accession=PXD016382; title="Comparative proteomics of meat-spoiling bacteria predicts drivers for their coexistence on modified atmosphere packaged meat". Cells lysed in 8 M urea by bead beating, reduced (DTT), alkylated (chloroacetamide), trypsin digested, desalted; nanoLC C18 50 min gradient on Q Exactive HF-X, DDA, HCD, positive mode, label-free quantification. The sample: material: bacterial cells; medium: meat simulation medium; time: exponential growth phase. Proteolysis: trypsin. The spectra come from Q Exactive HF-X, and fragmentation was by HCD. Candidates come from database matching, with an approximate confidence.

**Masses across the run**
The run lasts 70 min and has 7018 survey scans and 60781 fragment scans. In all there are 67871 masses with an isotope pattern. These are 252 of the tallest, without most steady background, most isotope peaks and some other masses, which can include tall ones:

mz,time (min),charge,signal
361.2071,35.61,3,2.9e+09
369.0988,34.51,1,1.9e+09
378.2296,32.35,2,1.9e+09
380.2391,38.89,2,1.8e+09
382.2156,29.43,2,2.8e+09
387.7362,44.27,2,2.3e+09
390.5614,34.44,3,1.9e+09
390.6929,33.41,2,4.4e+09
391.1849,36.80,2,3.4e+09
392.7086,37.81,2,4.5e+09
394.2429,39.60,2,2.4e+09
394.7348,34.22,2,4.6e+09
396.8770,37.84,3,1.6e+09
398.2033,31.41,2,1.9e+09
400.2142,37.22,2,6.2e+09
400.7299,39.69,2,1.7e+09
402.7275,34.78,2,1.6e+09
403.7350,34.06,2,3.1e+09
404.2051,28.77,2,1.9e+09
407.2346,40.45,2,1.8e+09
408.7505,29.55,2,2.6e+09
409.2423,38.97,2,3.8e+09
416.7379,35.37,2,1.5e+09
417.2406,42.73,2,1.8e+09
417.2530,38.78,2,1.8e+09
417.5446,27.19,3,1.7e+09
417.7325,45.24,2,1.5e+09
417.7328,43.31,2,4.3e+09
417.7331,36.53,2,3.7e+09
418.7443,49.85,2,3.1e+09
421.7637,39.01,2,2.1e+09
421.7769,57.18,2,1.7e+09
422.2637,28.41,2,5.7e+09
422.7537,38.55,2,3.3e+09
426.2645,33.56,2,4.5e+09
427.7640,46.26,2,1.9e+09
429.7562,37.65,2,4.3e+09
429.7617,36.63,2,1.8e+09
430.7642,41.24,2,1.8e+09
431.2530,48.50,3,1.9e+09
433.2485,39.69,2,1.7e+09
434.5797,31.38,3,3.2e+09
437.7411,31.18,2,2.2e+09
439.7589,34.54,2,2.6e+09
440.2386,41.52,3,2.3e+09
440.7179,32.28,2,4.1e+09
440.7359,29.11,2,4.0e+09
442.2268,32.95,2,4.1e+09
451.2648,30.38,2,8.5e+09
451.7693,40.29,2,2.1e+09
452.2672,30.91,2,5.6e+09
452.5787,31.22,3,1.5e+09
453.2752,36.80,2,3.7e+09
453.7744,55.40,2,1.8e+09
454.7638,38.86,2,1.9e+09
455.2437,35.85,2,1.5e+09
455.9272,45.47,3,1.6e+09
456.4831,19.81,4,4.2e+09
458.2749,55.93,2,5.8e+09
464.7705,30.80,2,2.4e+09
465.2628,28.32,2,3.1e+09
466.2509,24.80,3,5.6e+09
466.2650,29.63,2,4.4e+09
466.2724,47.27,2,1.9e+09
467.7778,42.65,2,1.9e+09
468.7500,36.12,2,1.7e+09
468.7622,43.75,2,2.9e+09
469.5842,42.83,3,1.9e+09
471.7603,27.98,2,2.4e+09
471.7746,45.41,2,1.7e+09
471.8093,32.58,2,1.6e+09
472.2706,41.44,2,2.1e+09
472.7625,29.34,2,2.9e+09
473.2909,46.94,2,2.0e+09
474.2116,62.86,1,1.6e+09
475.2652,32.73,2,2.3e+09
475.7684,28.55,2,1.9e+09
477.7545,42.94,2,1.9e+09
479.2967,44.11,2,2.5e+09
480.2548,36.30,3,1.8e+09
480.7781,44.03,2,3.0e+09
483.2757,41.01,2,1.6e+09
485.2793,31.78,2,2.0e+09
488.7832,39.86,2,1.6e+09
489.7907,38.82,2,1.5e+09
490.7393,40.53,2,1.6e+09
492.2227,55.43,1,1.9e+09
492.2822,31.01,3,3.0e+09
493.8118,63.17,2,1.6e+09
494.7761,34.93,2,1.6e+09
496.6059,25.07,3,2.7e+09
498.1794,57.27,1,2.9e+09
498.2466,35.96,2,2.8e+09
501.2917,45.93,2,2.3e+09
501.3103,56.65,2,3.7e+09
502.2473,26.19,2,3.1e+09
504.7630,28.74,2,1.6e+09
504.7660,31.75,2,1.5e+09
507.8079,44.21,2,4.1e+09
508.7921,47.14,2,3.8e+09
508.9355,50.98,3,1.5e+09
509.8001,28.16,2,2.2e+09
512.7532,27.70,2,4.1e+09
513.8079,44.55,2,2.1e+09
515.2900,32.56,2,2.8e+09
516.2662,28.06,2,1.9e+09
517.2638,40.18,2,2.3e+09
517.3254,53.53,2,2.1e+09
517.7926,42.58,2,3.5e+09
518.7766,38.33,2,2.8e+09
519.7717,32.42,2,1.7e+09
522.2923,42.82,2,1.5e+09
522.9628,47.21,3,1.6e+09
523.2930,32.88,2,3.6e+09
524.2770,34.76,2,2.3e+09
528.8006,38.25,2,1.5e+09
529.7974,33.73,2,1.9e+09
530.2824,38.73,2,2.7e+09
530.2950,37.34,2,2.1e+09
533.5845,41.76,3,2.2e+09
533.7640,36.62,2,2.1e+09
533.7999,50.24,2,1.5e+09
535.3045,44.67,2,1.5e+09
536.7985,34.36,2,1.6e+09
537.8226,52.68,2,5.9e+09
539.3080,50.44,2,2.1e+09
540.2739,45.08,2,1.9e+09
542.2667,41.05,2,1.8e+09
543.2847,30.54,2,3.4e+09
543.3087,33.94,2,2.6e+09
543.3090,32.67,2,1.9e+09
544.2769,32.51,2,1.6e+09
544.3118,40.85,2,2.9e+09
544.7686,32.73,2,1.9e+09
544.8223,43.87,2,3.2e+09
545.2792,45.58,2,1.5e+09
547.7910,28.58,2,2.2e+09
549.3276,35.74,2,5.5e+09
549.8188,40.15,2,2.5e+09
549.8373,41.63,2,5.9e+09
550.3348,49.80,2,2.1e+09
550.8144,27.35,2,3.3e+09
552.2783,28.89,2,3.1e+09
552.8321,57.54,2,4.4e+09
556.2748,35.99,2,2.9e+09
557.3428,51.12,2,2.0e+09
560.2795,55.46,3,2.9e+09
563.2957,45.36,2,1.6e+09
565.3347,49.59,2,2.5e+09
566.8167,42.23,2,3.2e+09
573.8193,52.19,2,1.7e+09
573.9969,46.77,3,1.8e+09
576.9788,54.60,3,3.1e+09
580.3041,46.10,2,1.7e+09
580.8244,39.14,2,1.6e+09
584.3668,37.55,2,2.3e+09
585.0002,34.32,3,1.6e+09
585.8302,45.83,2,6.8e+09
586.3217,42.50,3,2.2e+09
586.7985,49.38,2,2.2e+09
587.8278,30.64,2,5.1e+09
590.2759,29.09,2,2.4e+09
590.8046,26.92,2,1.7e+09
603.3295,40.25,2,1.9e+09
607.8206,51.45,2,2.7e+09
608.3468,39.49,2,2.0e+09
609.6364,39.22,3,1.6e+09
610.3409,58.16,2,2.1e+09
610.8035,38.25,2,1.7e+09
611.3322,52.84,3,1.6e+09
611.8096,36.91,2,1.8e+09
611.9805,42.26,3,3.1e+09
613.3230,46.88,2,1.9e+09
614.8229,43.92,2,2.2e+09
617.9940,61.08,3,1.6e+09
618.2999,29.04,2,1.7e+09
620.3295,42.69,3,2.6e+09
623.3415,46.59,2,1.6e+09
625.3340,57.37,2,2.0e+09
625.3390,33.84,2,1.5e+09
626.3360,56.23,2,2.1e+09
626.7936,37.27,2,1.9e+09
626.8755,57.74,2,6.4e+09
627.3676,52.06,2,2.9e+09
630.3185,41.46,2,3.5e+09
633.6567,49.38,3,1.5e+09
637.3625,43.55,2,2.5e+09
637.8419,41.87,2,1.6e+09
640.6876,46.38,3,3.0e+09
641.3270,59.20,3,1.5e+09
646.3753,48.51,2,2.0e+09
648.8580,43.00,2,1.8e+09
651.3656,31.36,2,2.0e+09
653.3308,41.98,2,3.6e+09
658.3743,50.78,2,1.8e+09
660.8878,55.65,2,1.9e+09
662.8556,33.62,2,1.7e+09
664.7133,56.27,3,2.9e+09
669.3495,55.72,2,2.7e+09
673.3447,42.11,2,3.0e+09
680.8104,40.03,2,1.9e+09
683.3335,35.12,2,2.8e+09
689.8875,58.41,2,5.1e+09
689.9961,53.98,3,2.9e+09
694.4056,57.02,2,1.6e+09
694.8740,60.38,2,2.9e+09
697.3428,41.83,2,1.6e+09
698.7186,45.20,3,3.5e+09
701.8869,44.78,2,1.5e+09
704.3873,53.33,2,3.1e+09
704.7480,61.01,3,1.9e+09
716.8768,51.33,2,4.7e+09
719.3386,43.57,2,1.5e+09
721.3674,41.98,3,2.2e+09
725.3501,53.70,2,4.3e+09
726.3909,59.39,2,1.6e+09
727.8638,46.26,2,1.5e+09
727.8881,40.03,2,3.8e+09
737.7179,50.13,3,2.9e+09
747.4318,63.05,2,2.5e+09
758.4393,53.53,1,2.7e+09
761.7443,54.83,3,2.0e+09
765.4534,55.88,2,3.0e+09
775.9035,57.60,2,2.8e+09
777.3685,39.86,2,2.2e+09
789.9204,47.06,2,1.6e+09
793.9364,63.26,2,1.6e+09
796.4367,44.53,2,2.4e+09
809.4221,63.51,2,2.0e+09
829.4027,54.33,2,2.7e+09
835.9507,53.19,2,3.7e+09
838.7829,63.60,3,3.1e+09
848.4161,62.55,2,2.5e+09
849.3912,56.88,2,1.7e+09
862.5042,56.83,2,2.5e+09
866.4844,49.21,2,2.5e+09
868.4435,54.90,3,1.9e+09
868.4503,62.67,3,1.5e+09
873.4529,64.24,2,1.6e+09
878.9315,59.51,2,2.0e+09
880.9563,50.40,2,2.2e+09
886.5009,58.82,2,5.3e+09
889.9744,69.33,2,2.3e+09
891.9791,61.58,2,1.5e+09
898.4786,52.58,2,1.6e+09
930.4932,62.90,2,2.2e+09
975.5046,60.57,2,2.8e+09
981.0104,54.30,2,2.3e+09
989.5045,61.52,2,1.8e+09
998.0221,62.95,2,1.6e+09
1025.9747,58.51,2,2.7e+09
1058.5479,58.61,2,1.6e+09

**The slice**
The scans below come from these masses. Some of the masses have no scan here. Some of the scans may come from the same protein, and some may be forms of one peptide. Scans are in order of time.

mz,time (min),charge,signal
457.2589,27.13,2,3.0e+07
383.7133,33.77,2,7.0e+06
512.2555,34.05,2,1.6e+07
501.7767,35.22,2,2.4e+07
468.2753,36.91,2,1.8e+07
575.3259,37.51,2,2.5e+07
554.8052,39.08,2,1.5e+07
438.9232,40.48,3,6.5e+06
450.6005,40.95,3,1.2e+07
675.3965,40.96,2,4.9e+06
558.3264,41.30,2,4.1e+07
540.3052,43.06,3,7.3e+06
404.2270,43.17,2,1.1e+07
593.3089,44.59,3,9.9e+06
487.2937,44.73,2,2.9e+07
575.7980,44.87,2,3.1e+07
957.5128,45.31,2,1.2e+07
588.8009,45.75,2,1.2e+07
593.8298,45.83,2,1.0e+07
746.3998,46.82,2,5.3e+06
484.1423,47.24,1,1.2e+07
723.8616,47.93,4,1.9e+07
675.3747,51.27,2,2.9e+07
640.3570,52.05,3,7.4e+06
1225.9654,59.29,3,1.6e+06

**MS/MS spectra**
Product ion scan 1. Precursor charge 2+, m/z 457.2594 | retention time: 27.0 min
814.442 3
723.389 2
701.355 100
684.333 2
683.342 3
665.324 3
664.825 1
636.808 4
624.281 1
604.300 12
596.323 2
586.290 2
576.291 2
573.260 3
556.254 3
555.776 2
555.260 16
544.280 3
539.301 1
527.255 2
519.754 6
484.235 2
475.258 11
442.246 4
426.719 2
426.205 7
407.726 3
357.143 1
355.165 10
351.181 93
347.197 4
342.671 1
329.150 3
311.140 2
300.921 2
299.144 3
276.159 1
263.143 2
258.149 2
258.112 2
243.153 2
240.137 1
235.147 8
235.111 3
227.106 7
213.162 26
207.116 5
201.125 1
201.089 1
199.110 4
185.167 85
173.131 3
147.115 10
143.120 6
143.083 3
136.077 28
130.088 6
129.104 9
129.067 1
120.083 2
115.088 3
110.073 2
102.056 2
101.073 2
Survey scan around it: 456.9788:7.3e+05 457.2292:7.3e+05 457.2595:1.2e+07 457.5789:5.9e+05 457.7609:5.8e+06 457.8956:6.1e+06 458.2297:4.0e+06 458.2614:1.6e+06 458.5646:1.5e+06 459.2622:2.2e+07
Sequences that fit:
1. VLPEQAEK (confidence 99%)
From: Endonuclease MutS2 (mutS2, A0AB35FXF8)
Ion assignments:
101.07  Imm-Q
102.06  Imm-E
129.10  y1-H2O
130.09  y1-NH3
147.12  y1
185.17  a2
199.11  int PE-CO
201.09  int AE
213.16  b2
227.11  int PE
258.11  int EQ
258.15  y2-H2O
276.16  y2
311.14  int EQA-H2O
329.15  int EQA
342.67  y6-NH3++
347.20  y3
351.18  y6++
355.17  int PEQ
407.73  y7++
426.21  int PEQA
475.26  y4
586.29  y5-H2O
604.30  y5
683.34  y6-H2O
684.33  y6-NH3
701.36  y6
814.44  y7

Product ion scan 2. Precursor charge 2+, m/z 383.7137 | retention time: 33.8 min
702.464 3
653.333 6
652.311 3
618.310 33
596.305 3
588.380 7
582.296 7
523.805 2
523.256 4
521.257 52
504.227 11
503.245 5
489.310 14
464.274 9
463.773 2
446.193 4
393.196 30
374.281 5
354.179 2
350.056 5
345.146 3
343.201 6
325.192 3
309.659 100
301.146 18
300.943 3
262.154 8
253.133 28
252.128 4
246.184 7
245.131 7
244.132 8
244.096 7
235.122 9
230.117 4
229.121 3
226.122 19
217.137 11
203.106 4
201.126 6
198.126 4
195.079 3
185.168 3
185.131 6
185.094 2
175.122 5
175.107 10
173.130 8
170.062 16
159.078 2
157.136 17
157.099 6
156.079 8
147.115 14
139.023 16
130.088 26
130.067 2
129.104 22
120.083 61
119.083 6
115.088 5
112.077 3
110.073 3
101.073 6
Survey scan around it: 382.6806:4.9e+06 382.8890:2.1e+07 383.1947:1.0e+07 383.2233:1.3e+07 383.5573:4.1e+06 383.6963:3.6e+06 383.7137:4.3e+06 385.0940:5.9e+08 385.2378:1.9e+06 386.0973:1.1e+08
Sequences that fit:
1. LADITPH (confidence 70%)
From: Endonuclease MutS2 (mutS2, A0AB35FXF8), if the peptide is right
Ion assignments:
110.07  Imm-H
156.08  y1
157.14  a2
185.13  b2
235.12  y2-H2O
253.13  y2
354.18  y3
582.30  y5
653.33  y6

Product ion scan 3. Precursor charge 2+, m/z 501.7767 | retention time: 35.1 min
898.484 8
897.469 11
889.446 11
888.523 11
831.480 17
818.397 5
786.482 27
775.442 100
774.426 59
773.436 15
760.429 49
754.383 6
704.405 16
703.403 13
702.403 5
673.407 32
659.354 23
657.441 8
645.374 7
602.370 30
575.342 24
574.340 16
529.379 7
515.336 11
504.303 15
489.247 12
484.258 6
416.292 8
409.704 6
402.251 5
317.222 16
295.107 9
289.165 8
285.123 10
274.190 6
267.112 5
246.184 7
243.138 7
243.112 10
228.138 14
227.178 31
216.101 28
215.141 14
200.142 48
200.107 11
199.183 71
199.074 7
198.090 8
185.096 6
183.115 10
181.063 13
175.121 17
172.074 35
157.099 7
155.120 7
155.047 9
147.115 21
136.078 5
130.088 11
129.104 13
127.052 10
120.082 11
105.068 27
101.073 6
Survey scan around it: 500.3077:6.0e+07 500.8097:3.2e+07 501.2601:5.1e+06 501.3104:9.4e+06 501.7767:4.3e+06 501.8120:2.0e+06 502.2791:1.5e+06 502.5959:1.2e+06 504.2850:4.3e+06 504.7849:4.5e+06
Sequences that fit:
1. GNASASLNLR (confidence 99%)
From: Endonuclease MutS2 (mutS2, A0AB35FXF8)
Ion assignments:
155.05  b2-NH3
172.07  b2
175.12  y1
243.11  b3
402.25  y3
515.34  y4
602.37  y5
673.41  y6
831.48  y8

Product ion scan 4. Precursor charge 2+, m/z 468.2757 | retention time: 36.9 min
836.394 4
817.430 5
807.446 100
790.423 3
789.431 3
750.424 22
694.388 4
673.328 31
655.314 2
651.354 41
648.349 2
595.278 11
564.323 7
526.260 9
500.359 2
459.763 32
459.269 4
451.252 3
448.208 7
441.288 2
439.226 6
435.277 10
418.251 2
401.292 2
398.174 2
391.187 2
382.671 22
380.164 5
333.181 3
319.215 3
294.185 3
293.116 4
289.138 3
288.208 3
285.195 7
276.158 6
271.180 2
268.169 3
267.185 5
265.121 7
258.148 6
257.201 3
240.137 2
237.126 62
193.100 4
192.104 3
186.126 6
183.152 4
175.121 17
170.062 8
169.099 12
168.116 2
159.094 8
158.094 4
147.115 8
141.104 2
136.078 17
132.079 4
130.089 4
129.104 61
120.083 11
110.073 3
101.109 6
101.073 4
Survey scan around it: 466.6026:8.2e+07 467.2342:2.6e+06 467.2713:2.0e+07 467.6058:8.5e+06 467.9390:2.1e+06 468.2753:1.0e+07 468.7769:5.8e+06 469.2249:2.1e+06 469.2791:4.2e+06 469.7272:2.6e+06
Sequences that fit:
1. KGVSEFLR (confidence 99%)
From: Endonuclease MutS2 (mutS2, A0AB35FXF8)
Ion assignments:
101.11  a1
120.08  Imm-F
158.09  y1-NH3
168.12  b2-H2O
169.10  b2-NH3
175.12  y1
186.13  b2
257.20  a3
267.19  b3-H2O
268.17  b3-NH3
271.18  y2-NH3
285.20  b3
288.21  y2
418.25  y3-NH3
435.28  y3
459.27  precursor-H2O++
459.76  precursor-NH3++
564.32  y4
648.35  b6
651.35  y5
750.42  y6
789.43  y7-H2O
790.42  y7-NH3
807.45  y7

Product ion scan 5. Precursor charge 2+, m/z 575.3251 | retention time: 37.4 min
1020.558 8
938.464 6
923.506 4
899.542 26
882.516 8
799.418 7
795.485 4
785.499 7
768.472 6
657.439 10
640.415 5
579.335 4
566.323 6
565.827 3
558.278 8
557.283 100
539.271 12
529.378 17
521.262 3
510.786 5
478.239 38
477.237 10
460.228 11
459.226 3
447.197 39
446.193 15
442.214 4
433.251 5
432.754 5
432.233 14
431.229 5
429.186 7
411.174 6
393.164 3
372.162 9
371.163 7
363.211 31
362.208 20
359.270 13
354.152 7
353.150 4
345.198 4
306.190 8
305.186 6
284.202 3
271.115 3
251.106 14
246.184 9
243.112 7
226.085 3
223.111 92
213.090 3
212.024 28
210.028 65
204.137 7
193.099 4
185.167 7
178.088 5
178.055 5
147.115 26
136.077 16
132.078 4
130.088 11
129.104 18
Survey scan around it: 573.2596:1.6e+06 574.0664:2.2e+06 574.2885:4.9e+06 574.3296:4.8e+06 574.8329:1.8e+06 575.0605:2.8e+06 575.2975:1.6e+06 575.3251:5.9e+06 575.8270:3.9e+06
Sequences that fit:
1. SYNQQGILVK (confidence 99%)
From: Endonuclease MutS2 (mutS2, A0AB35FXF8)
Ion assignments:
129.10  y1-H2O
130.09  y1-NH3
136.08  Imm-Y
147.12  y1
223.11  a2
246.18  y2
251.11  b2
284.20  int GIL
359.27  y3
529.38  y5
566.32  precursor-H2O++
640.42  y6-NH3
657.44  y6
768.47  y7-NH3
785.50  y7
882.52  y8-NH3
899.54  y8

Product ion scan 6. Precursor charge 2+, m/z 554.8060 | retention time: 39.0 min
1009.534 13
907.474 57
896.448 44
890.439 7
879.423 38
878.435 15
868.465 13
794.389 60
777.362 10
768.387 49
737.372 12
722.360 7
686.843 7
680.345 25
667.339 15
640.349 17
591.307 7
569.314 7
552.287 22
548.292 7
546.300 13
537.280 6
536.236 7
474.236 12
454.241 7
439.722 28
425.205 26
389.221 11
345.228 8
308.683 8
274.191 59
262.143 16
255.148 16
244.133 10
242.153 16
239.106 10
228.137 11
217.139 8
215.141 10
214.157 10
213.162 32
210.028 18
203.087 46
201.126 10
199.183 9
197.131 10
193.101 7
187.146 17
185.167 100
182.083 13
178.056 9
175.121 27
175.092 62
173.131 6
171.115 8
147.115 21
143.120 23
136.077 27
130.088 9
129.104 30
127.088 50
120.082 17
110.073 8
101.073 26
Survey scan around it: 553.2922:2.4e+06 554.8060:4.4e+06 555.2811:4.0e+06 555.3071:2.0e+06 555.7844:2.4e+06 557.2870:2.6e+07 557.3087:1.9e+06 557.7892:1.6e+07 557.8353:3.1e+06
Sequences that fit:
1. VLQTLEYDK (confidence 99%)
From: Endonuclease MutS2 (mutS2, A0AB35FXF8)
Ion assignments:
101.07  Imm-Q
129.10  y1-H2O
130.09  y1-NH3
136.08  Imm-Y
147.12  y1
185.17  a2
213.16  b2
244.13  y2-H2O
262.14  y2
425.21  y3
439.72  y7-H2O++
667.34  y5
768.39  y6
878.44  y7-H2O
879.42  y7-NH3
896.45  y7
1009.53  y8

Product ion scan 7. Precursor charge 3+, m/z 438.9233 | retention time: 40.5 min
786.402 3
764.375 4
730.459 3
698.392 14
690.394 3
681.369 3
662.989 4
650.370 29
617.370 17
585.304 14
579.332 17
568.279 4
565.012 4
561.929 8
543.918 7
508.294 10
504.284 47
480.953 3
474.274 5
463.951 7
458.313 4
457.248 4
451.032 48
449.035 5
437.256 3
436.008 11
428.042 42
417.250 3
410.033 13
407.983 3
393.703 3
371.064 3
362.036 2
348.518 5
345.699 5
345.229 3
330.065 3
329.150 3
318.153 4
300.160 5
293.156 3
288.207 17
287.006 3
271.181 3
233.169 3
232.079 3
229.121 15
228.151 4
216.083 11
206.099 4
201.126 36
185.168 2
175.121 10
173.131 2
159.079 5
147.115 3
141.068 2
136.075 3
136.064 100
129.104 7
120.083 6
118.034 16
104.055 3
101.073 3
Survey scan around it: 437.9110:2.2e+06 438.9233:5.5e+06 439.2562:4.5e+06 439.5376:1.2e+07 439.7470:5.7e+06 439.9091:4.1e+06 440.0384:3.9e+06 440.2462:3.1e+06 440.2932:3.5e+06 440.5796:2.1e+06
Sequences that fit:
1. KQAEQLISEIR (confidence 99%)
From: Endonuclease MutS2 (mutS2, A0AB35FXF8)
Ion assignments:
101.07  Imm-Q
120.08  b2-H2O++
175.12  y1
271.18  y2-NH3
288.21  y2
293.16  b5++
329.15  int QAE
417.25  y3
457.25  b4
504.28  y4
568.28  b5-NH3
585.30  b5
617.37  y5
681.37  b6-NH3
698.39  b6
730.46  y6
Further peaks fit a co-eluting peptide: DLAAAVYR/2 at m/z 439.75, with b2 229.12, b3 300.16, y3 437.26, y4 508.29, y5 579.33, y6 650.37

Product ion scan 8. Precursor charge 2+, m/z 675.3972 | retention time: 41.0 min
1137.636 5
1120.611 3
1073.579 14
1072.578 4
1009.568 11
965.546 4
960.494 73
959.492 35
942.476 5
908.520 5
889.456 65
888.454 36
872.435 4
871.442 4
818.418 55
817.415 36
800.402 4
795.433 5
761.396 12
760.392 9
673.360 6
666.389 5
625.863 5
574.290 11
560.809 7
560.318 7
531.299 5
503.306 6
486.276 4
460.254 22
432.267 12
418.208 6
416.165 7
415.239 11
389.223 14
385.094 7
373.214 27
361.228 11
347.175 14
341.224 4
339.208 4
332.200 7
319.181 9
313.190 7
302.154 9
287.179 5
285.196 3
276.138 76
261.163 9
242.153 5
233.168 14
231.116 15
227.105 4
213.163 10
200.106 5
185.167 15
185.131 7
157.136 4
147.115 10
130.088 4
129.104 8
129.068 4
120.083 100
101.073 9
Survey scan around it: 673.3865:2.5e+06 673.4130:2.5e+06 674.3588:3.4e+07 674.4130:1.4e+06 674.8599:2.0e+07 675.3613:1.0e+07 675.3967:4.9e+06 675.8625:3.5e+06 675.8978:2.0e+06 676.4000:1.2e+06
Against scan 6, the neutral mass is about 241.18 Da heavier. The peaks in common include that scan's b2 and y1. Shifted by that mass: scan 6's y3 to 666.39 (y5 here), y5 to 908.52 (y7 here), y6 to 1009.57 (y8 here), y7 to 1137.64 (y9 here).
Sequences that fit:
1. VLQTLEYDKIK (confidence 90%)
From: Endonuclease MutS2 (mutS2, A0AB35FXF8)
Ion assignments:
101.07  Imm-Q
129.10  y1-H2O
130.09  y1-NH3
147.12  y1
185.17  a2
213.16  b2
341.22  b3
560.32  y9-H2O++
560.81  y9-NH3++
625.86  y10++
666.39  y5
795.43  y6
908.52  y7
1009.57  y8
1072.58  b9-H2O
1073.58  b9-NH3
1120.61  y9-NH3
1137.64  y9
Further peaks fit a co-eluting peptide: GAFLAAGSVNSPEK/2 at m/z 674.36, with b2 129.07, b3 276.14, y3 373.21, b4 389.22, b6 531.30, y5 574.29, y6 673.36, y7 760.39, y8 817.42, y9 888.45, y10 959.49

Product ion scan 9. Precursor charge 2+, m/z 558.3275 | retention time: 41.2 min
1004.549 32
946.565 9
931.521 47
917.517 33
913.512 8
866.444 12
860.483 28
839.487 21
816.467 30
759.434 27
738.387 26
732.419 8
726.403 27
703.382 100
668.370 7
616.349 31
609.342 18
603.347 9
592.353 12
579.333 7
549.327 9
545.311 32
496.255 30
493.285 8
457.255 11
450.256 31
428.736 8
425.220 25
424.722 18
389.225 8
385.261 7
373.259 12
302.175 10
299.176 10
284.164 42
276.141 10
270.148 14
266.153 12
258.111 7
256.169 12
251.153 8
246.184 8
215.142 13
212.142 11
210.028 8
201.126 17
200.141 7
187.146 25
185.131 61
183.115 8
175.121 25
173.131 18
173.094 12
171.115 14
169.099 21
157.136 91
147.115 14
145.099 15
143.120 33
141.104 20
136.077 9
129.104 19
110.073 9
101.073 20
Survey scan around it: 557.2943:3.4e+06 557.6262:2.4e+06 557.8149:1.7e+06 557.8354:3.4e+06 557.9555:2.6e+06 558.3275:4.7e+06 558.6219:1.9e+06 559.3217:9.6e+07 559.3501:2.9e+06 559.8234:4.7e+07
Sequences that fit:
1. ALATGDEIVVK (confidence 99%)
From: Endonuclease MutS2 (mutS2, A0AB35FXF8)
Ion assignments:
129.10  y1-H2O
147.12  y1
157.14  a2
185.13  b2
246.18  y2
256.17  b3
457.26  y9-H2O++
759.43  y7
860.48  y8
913.51  y9-H2O
931.52  y9
Further peaks fit a co-eluting peptide: ISTLSAGDVVR/2 at m/z 559.32, with y1 175.12, b2 201.13, b3 302.18, y3 373.26, y5 545.31, y6 616.35, y7 703.38, y8 816.47, y9 917.52, y10 1004.55

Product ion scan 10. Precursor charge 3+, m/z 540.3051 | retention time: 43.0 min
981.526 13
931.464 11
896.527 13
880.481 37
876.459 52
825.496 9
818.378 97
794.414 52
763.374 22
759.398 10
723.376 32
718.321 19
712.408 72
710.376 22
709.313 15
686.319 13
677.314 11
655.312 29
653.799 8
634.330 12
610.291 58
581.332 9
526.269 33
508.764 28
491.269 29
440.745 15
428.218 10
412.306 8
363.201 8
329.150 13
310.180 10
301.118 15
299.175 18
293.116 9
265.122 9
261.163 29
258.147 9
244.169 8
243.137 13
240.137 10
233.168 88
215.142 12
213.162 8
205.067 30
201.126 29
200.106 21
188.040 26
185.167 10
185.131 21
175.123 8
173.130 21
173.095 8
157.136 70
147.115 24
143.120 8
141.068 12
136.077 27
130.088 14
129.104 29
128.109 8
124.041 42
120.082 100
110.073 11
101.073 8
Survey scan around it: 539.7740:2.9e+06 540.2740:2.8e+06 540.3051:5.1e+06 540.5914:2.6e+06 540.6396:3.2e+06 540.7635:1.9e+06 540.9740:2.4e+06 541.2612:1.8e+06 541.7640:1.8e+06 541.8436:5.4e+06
Sequences that fit:
1. KIAVANDIALGDQYK (confidence 90%)
From: Endonuclease MutS2 (mutS2, A0AB35FXF8)
Ion assignments:
101.07  Imm-Q
129.10  y1-H2O
130.09  y1-NH3
136.08  Imm-Y
147.12  y1
233.17  b5-H2O++
301.12  int AND
310.18  y2
610.29  y5
712.41  b7
723.38  y6
794.41  y7
825.50  b8
896.53  b9
Further peaks fit a co-eluting peptide: FLYEYSTR/2 at m/z 539.77, with y1 175.12, b2 261.16, y3 363.20, y4 526.27, y5 655.31, y6 818.38, y7 931.46

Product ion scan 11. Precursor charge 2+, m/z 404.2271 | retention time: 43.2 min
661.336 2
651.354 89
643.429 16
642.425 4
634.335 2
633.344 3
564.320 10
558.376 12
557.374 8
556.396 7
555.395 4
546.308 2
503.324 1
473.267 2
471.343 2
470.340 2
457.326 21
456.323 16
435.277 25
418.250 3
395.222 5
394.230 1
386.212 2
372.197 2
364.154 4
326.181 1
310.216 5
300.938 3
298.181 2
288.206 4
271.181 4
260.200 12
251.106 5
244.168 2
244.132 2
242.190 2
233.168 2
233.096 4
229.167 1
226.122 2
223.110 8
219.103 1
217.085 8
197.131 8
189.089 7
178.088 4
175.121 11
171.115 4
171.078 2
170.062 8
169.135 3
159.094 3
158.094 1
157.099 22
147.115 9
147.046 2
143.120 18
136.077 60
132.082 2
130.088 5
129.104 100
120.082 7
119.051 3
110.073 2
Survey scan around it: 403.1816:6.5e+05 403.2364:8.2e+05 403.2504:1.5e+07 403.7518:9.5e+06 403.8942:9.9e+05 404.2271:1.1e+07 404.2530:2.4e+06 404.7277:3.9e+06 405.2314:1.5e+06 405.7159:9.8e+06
Compared with scan 4, the neutral mass is about 128.10 Da lighter. The peaks in common include scan 4's y1, y2, y3, y4 and y5. Shifted by that mass: that scan's b3 to 157.10 (b2 here).
Sequences that fit:
1. GVSEFLR (confidence 80%)
From: Endonuclease MutS2 (mutS2, A0AB35FXF8), if the peptide is right
Ion assignments:
120.08  Imm-F
129.10  a2
157.10  b2
158.09  y1-NH3
175.12  y1
189.09  int SE-CO
217.09  int SE
226.12  b3-H2O
244.13  b3
271.18  y2-NH3
288.21  y2
326.18  y5++
364.15  int SEF
395.22  precursor-H2O++
418.25  y3-NH3
435.28  y3
546.31  y4-H2O
564.32  y4
633.34  y5-H2O
651.35  y5

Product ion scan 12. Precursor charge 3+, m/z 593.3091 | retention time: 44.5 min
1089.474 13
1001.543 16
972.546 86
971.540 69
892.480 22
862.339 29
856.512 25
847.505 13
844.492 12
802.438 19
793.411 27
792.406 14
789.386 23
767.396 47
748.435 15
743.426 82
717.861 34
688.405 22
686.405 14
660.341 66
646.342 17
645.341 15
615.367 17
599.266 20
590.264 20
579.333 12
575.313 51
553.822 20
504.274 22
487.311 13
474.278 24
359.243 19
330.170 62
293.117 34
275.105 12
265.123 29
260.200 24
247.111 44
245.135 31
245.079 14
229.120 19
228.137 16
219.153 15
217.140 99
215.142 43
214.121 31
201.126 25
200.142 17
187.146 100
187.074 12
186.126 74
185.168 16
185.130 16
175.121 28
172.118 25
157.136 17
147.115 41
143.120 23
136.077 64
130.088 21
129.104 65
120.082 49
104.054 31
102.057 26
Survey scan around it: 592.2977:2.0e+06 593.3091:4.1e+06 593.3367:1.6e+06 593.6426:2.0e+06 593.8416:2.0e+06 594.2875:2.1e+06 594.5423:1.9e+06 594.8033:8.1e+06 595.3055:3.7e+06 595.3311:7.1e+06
Sequences that fit:
1. MLVDEDDIVKTEATAK (confidence 90%)
From: Endonuclease MutS2 (mutS2, A0AB35FXF8)
Ion assignments:
102.06  Imm-E
104.05  Imm-M
129.10  y1-H2O
130.09  y1-NH3
147.12  y1
200.14  y2-H2O
201.13  y2-NH3
217.14  a2
245.14  b2
660.34  y12++
717.86  y13++
748.44  y7
767.40  y14++
847.51  y8

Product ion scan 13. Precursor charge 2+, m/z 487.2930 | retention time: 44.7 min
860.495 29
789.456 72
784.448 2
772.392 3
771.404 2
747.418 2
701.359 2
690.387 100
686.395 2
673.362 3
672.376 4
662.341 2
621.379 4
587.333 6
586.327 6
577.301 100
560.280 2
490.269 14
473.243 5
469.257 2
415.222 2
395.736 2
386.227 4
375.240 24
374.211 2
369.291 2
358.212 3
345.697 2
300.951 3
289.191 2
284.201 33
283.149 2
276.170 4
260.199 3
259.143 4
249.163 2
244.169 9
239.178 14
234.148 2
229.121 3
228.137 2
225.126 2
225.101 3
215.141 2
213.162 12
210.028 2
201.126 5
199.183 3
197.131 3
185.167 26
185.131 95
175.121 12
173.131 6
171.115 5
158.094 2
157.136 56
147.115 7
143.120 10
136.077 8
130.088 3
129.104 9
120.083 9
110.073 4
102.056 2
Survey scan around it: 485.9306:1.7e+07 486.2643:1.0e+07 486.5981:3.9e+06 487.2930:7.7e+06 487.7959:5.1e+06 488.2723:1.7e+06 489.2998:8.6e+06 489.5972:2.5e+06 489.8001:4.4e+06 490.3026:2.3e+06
Sequences that fit:
1. LAVLSDVTR (confidence 99%)
From: Endonuclease MutS2 (mutS2, A0AB35FXF8)
Ion assignments:
143.12  int AV-CO
157.14  a2
158.09  y1-NH3
171.12  int AV
173.13  int LS-CO
175.12  y1
185.13  b2
185.17  int VL-CO
201.13  int LS
213.16  int VL
259.14  y2-NH3
276.17  y2
284.20  b3
345.70  y6++
358.21  y3-NH3
375.24  y3
386.23  y7-H2O++
415.22  int VLSD
473.24  y4-NH3
490.27  y4
560.28  y5-NH3
577.30  y5
672.38  y6-H2O
673.36  y6-NH3
690.39  y6
789.46  y7
860.50  y8

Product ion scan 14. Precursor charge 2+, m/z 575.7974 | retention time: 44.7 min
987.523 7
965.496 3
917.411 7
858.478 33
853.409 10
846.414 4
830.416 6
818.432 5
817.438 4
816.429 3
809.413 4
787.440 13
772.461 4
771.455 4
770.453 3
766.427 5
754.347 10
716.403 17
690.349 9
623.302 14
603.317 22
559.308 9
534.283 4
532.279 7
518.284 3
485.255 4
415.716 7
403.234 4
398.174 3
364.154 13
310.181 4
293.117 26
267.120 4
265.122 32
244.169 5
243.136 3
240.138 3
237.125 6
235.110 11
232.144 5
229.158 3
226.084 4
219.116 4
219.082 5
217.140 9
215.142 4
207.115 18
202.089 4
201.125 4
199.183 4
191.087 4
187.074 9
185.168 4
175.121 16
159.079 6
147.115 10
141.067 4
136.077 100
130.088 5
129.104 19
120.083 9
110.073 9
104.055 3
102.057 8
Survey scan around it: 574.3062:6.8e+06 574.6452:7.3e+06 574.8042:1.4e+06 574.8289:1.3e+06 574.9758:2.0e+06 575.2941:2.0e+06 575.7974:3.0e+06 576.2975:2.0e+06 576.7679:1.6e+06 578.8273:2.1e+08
Sequences that fit:
1. YEAALAELDR (confidence 99%)
From: Endonuclease MutS2 (mutS2, A0AB35FXF8)
Ion assignments:
102.06  Imm-E
136.08  Imm-Y
175.12  y1
215.14  int EL-CO
243.14  int EL
265.12  a2
293.12  b2
364.15  b3
403.23  y3
485.26  y9-H2O++
532.28  y4
603.32  y5
716.40  y6
787.44  y7
858.48  y8
987.52  y9
Further peaks fit a co-eluting peptide: AYYMGPM(+15.99)FR/2 at m/z 576.26, with b2 235.11, b3 398.17, y5 623.30, y6 754.35, y7 917.41

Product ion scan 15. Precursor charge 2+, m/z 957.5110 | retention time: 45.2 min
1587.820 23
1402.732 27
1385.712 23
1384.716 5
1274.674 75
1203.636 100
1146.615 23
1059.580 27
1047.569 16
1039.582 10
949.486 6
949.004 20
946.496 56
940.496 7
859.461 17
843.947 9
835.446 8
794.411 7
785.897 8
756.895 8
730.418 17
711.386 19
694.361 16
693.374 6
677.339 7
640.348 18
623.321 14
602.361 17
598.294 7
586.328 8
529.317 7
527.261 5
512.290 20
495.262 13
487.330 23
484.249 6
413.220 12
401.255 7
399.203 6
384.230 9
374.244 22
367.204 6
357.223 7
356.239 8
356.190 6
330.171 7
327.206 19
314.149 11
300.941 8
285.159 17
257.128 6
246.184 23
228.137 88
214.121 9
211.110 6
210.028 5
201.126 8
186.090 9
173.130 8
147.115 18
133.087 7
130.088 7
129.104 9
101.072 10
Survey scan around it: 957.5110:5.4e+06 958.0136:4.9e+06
Sequences that fit:
1. LNVGQQAGSLSEQDLQVK (confidence 99%)
From: Endonuclease MutS2 (mutS2, A0AB35FXF8)
Ion assignments:
101.07  Imm-Q
129.10  y1-H2O
130.09  y1-NH3
147.12  y1
173.13  int SL-CO
186.09  int GQ
201.13  int SL
211.11  b2-NH3
214.12  int NV
228.14  b2
246.18  y2
257.13  int QQ
285.16  int VGQ
314.15  int GQQ
327.21  b3
330.17  int LSE
367.20  b4-NH3
374.24  y3
384.23  b4
399.20  int NVGQ
413.22  int VGQQ
487.33  y4
495.26  b5-NH3
512.29  b5
602.36  y5
623.32  b6-NH3
640.35  b6
693.37  b7-H2O
694.36  b7-NH3
711.39  b7
730.42  y6
756.90  y14-H2O++
785.90  y15-NH3++
794.41  y15++
843.95  y16++
859.46  y7
946.50  y8
949.00  precursor-NH3++
1059.58  y9
1146.62  y10
1203.64  y11
1274.67  y12
1384.72  y13-H2O
1385.71  y13-NH3
1402.73  y13
1587.82  y15

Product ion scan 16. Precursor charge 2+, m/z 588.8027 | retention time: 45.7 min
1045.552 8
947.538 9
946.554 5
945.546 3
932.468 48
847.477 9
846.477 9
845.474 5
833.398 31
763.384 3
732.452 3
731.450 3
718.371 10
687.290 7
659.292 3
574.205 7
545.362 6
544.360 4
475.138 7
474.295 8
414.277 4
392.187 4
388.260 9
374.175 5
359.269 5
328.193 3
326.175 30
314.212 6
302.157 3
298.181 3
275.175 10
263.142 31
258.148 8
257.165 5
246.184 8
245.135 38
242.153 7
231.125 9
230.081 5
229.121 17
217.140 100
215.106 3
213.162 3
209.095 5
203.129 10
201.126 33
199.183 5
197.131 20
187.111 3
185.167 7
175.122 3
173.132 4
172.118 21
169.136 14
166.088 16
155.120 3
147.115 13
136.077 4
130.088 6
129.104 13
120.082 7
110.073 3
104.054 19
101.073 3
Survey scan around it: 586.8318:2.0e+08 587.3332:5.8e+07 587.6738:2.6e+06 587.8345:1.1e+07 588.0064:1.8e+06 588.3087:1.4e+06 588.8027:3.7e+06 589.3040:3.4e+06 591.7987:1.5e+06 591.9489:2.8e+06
Compared with scan 12, this peptide measures about 601.31 Da lighter. The peaks in common include scan 12's b2 and y1. Shifted by that mass: that scan's y8 to 246.18 (y2 here).
Sequences that fit:
1. MLVDEDDIVK (confidence 99%)
From: Endonuclease MutS2 (mutS2, A0AB35FXF8)
Ion assignments:
104.05  Imm-M
129.10  y1-H2O
130.09  y1-NH3
147.12  y1
185.17  int LV-CO
187.11  int VD-CO
201.13  int DI-CO
213.16  int LV
215.11  int VD
217.14  a2
229.12  int DI
245.14  b2
246.18  y2
328.19  int LVD
359.27  y3
474.30  y4
475.14  int DEDD
718.37  y6
833.40  y7
932.47  y8
1045.55  y9

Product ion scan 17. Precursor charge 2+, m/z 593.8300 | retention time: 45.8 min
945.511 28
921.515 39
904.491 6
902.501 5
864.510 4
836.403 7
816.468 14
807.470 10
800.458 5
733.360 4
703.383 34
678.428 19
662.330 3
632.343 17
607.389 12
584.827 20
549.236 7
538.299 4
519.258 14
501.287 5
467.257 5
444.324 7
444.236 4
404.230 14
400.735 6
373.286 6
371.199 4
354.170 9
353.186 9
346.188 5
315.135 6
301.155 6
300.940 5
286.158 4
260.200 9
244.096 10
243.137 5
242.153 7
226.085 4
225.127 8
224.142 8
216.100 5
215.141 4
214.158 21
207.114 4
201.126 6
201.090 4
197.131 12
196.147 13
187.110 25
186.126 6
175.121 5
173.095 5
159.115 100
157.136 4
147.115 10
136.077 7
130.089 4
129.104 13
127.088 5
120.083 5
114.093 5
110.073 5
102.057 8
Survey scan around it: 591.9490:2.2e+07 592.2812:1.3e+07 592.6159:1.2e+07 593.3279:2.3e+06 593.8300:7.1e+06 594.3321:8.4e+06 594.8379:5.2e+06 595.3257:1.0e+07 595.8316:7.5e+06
Sequences that fit:
1. QIEIAIDATGR (confidence 99%)
From: Endonuclease MutS2 (mutS2, A0AB35FXF8)
Ion assignments:
102.06  Imm-E
175.12  y1
214.16  a2
224.14  b2-H2O
225.13  b2-NH3
242.15  b2
353.19  b3-H2O
354.17  b3-NH3
371.20  b3
404.23  y4
467.26  b4-NH3
519.26  y5
538.30  b5-NH3
584.83  precursor-H2O++
632.34  y6
703.38  y7
816.47  y8
945.51  y9

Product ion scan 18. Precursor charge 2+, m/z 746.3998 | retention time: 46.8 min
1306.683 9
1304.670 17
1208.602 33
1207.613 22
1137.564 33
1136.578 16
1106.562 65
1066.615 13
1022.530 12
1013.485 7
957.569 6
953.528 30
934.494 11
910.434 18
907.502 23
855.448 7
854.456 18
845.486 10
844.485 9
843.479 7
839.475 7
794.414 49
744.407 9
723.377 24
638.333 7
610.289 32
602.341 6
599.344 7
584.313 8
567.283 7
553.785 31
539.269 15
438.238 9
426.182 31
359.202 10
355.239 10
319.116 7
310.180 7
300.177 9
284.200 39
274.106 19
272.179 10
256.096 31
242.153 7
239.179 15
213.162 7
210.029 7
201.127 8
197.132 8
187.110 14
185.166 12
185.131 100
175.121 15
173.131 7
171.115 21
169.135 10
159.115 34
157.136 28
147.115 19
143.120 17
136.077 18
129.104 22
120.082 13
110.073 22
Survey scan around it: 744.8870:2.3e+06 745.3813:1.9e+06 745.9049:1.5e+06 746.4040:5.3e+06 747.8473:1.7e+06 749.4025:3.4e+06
Sequences that fit:
1. IAVANDIALGDQYK as its M+1 isotope (confidence 85%)
From: Endonuclease MutS2 (mutS2, A0AB35FXF8)
Ion assignments:
129.10  y1-H2O
136.08  Imm-Y
147.12  y1
157.14  a2
185.13  b2
242.15  int AVA
284.20  b3
310.18  y2
355.24  b4
438.24  y3
567.28  b6-NH3
584.31  b6
610.29  y5
723.38  y6
794.41  y7
907.50  y8
1022.53  y9
1136.58  y10
1207.61  y11
1306.68  y12

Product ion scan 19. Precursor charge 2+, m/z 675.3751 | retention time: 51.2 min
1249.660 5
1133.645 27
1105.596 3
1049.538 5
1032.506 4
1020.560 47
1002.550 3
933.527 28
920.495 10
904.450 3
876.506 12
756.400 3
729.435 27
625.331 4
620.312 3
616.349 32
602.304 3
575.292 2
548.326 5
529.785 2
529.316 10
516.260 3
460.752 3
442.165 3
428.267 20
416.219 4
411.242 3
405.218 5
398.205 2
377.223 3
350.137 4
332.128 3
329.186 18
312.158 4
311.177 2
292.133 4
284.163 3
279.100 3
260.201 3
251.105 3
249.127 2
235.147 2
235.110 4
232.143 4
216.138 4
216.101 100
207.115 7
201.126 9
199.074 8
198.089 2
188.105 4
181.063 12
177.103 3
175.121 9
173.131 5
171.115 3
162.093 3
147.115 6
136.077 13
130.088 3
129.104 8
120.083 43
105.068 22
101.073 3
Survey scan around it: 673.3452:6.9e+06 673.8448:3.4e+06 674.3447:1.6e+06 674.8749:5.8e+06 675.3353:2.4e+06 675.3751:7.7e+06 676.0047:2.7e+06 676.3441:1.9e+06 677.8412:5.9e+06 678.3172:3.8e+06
Sequences that fit:
1. SQLSGFLSTPVGR as its M+1 isotope (confidence 99%)
From: Endonuclease MutS2 (mutS2, A0AB35FXF8)
Ion assignments:
101.07  Imm-Q
120.08  Imm-F
173.13  int LS-CO
175.12  y1
188.11  a2
198.09  b2-H2O
199.07  b2-NH3
201.13  int LS
216.10  b2
232.14  y2
292.13  int SGF
311.18  b3-H2O
312.16  b3-NH3
329.19  b3
398.21  b4-H2O
405.22  int LSGF
411.24  y4-NH3
416.22  b4
428.27  y4
529.32  y5
602.30  b6-H2O
616.35  y6
620.31  b6
729.44  y7
876.51  y8
904.45  b9-NH3
933.53  y9
1002.55  y10-H2O
1020.56  y10
1133.65  y11

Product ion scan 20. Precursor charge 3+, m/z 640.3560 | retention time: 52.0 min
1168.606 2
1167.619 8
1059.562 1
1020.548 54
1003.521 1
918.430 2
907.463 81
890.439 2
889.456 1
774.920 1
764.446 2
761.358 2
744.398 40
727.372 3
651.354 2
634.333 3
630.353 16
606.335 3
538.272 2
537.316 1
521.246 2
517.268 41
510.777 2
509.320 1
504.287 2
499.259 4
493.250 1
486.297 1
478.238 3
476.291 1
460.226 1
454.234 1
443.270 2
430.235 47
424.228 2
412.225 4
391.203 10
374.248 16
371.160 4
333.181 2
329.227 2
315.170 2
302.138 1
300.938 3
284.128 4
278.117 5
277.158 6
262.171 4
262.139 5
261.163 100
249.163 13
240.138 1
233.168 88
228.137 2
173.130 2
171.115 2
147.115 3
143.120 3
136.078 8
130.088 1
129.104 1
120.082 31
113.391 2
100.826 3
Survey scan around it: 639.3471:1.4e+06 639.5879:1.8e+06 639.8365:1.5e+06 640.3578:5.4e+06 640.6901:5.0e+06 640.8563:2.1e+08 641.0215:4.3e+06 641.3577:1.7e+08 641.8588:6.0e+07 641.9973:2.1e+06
Sequences that fit:
1. VASLGGYVIATTHYPELK (confidence 90%)
From: Endonuclease MutS2 (mutS2, A0AB35FXF8)
Ion assignments:
129.10  y1-H2O
130.09  y1-NH3
136.08  Imm-Y
143.12  a2
147.12  y1
171.12  b2
240.14  b3-H2O
486.30  y4
774.92  y14++
1059.56  y9
Further peaks fit a co-eluting peptide: LFIYNISPADK/2 at m/z 640.86, with b2 261.16, y3 333.18, b3 374.25, y4 430.24, y5 517.27, b4 537.32, y6 630.35, b5 651.35, y7 744.40, b6 764.45, y8 907.46, y9 1020.55, y10 1167.62

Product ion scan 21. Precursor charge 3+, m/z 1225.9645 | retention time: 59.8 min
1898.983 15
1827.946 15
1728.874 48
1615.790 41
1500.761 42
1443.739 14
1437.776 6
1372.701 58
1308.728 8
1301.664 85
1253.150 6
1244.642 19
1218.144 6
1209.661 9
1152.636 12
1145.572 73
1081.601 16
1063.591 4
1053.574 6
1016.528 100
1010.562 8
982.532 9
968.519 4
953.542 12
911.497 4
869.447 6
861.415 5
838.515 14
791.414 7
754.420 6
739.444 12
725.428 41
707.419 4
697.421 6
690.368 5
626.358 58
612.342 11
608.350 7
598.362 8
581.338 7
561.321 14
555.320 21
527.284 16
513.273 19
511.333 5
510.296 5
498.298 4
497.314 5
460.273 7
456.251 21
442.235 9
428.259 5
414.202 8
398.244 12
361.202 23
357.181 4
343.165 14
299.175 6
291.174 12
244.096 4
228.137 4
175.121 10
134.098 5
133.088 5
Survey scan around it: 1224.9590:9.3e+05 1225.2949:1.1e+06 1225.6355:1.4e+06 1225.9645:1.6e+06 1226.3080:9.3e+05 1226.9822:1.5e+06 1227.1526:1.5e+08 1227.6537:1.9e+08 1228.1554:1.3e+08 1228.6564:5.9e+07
Sequences that fit:
1. RLGLGEDVIGAATALTDESDQDLNDM(+15.99)IIDLVTQR as its M+2 isotope (confidence 50%)
2. RLGLGEVDIGAATALTDESDQDLNDM(+15.99)IIDLVTQR as its M+2 isotope (confidence 5%)
From: Endonuclease MutS2 (mutS2, A0AB35FXF8), if the peptide is right
Ion assignments for the first candidate:
175.12  y1
497.31  b5
598.36  y5-H2O
608.35  b6-H2O
626.36  b6
953.54  b9
1010.56  b10
1063.59  b11-H2O
1081.60  b11
1152.64  b12

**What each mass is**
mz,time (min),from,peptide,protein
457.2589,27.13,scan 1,VLPEQAEK,mutS2
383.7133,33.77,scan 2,LADITPH (uncertain),"mutS2, if the peptide is right"
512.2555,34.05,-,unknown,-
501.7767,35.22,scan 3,GNASASLNLR,mutS2
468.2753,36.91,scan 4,KGVSEFLR,mutS2
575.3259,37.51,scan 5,SYNQQGILVK,mutS2
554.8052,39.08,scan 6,VLQTLEYDK,mutS2
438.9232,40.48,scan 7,KQAEQLISEIR,mutS2
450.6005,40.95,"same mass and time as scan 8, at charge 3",VLQTLEYDKIK,mutS2
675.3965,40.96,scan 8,VLQTLEYDKIK,mutS2
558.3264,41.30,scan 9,ALATGDEIVVK,mutS2
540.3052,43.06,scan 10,KIAVANDIALGDQYK,mutS2
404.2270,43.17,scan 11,GVSEFLR (uncertain),"mutS2, if the peptide is right"
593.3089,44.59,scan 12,MLVDEDDIVKTEATAK,mutS2
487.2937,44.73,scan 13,LAVLSDVTR,mutS2
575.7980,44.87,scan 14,YEAALAELDR,mutS2
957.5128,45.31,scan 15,LNVGQQAGSLSEQDLQVK,mutS2
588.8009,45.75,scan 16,MLVDEDDIVK,mutS2
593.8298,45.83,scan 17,QIEIAIDATGR,mutS2
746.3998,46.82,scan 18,IAVANDIALGDQYK as its M+1 isotope,mutS2
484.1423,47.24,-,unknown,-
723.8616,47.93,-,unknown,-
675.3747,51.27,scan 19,SQLSGFLSTPVGR as its M+1 isotope,mutS2
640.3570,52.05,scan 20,VASLGGYVIATTHYPELK,mutS2
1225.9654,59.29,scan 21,RLGLGEDVIGAATALTDESDQDLNDM(+15.99)IIDLVTQR as its M+2 isotope (uncertain),"mutS2, if the peptide is right"

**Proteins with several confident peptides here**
- Scans 1, 3, 4, 5, 6, 7, 8, 9, 10, 12, 13, 14, 15, 16, 17, 18, 19 and 20: 18 peptides of Endonuclease MutS2 (mutS2, A0AB35FXF8). These scans cover residues 5-28, 120-147, 316-330, 438-455, 586-596, 600-617, 644-664, 680-695, 720-729, 733-742 and 768-775 of its 801 residues. Scans 2, 11 and 21 may belong here too.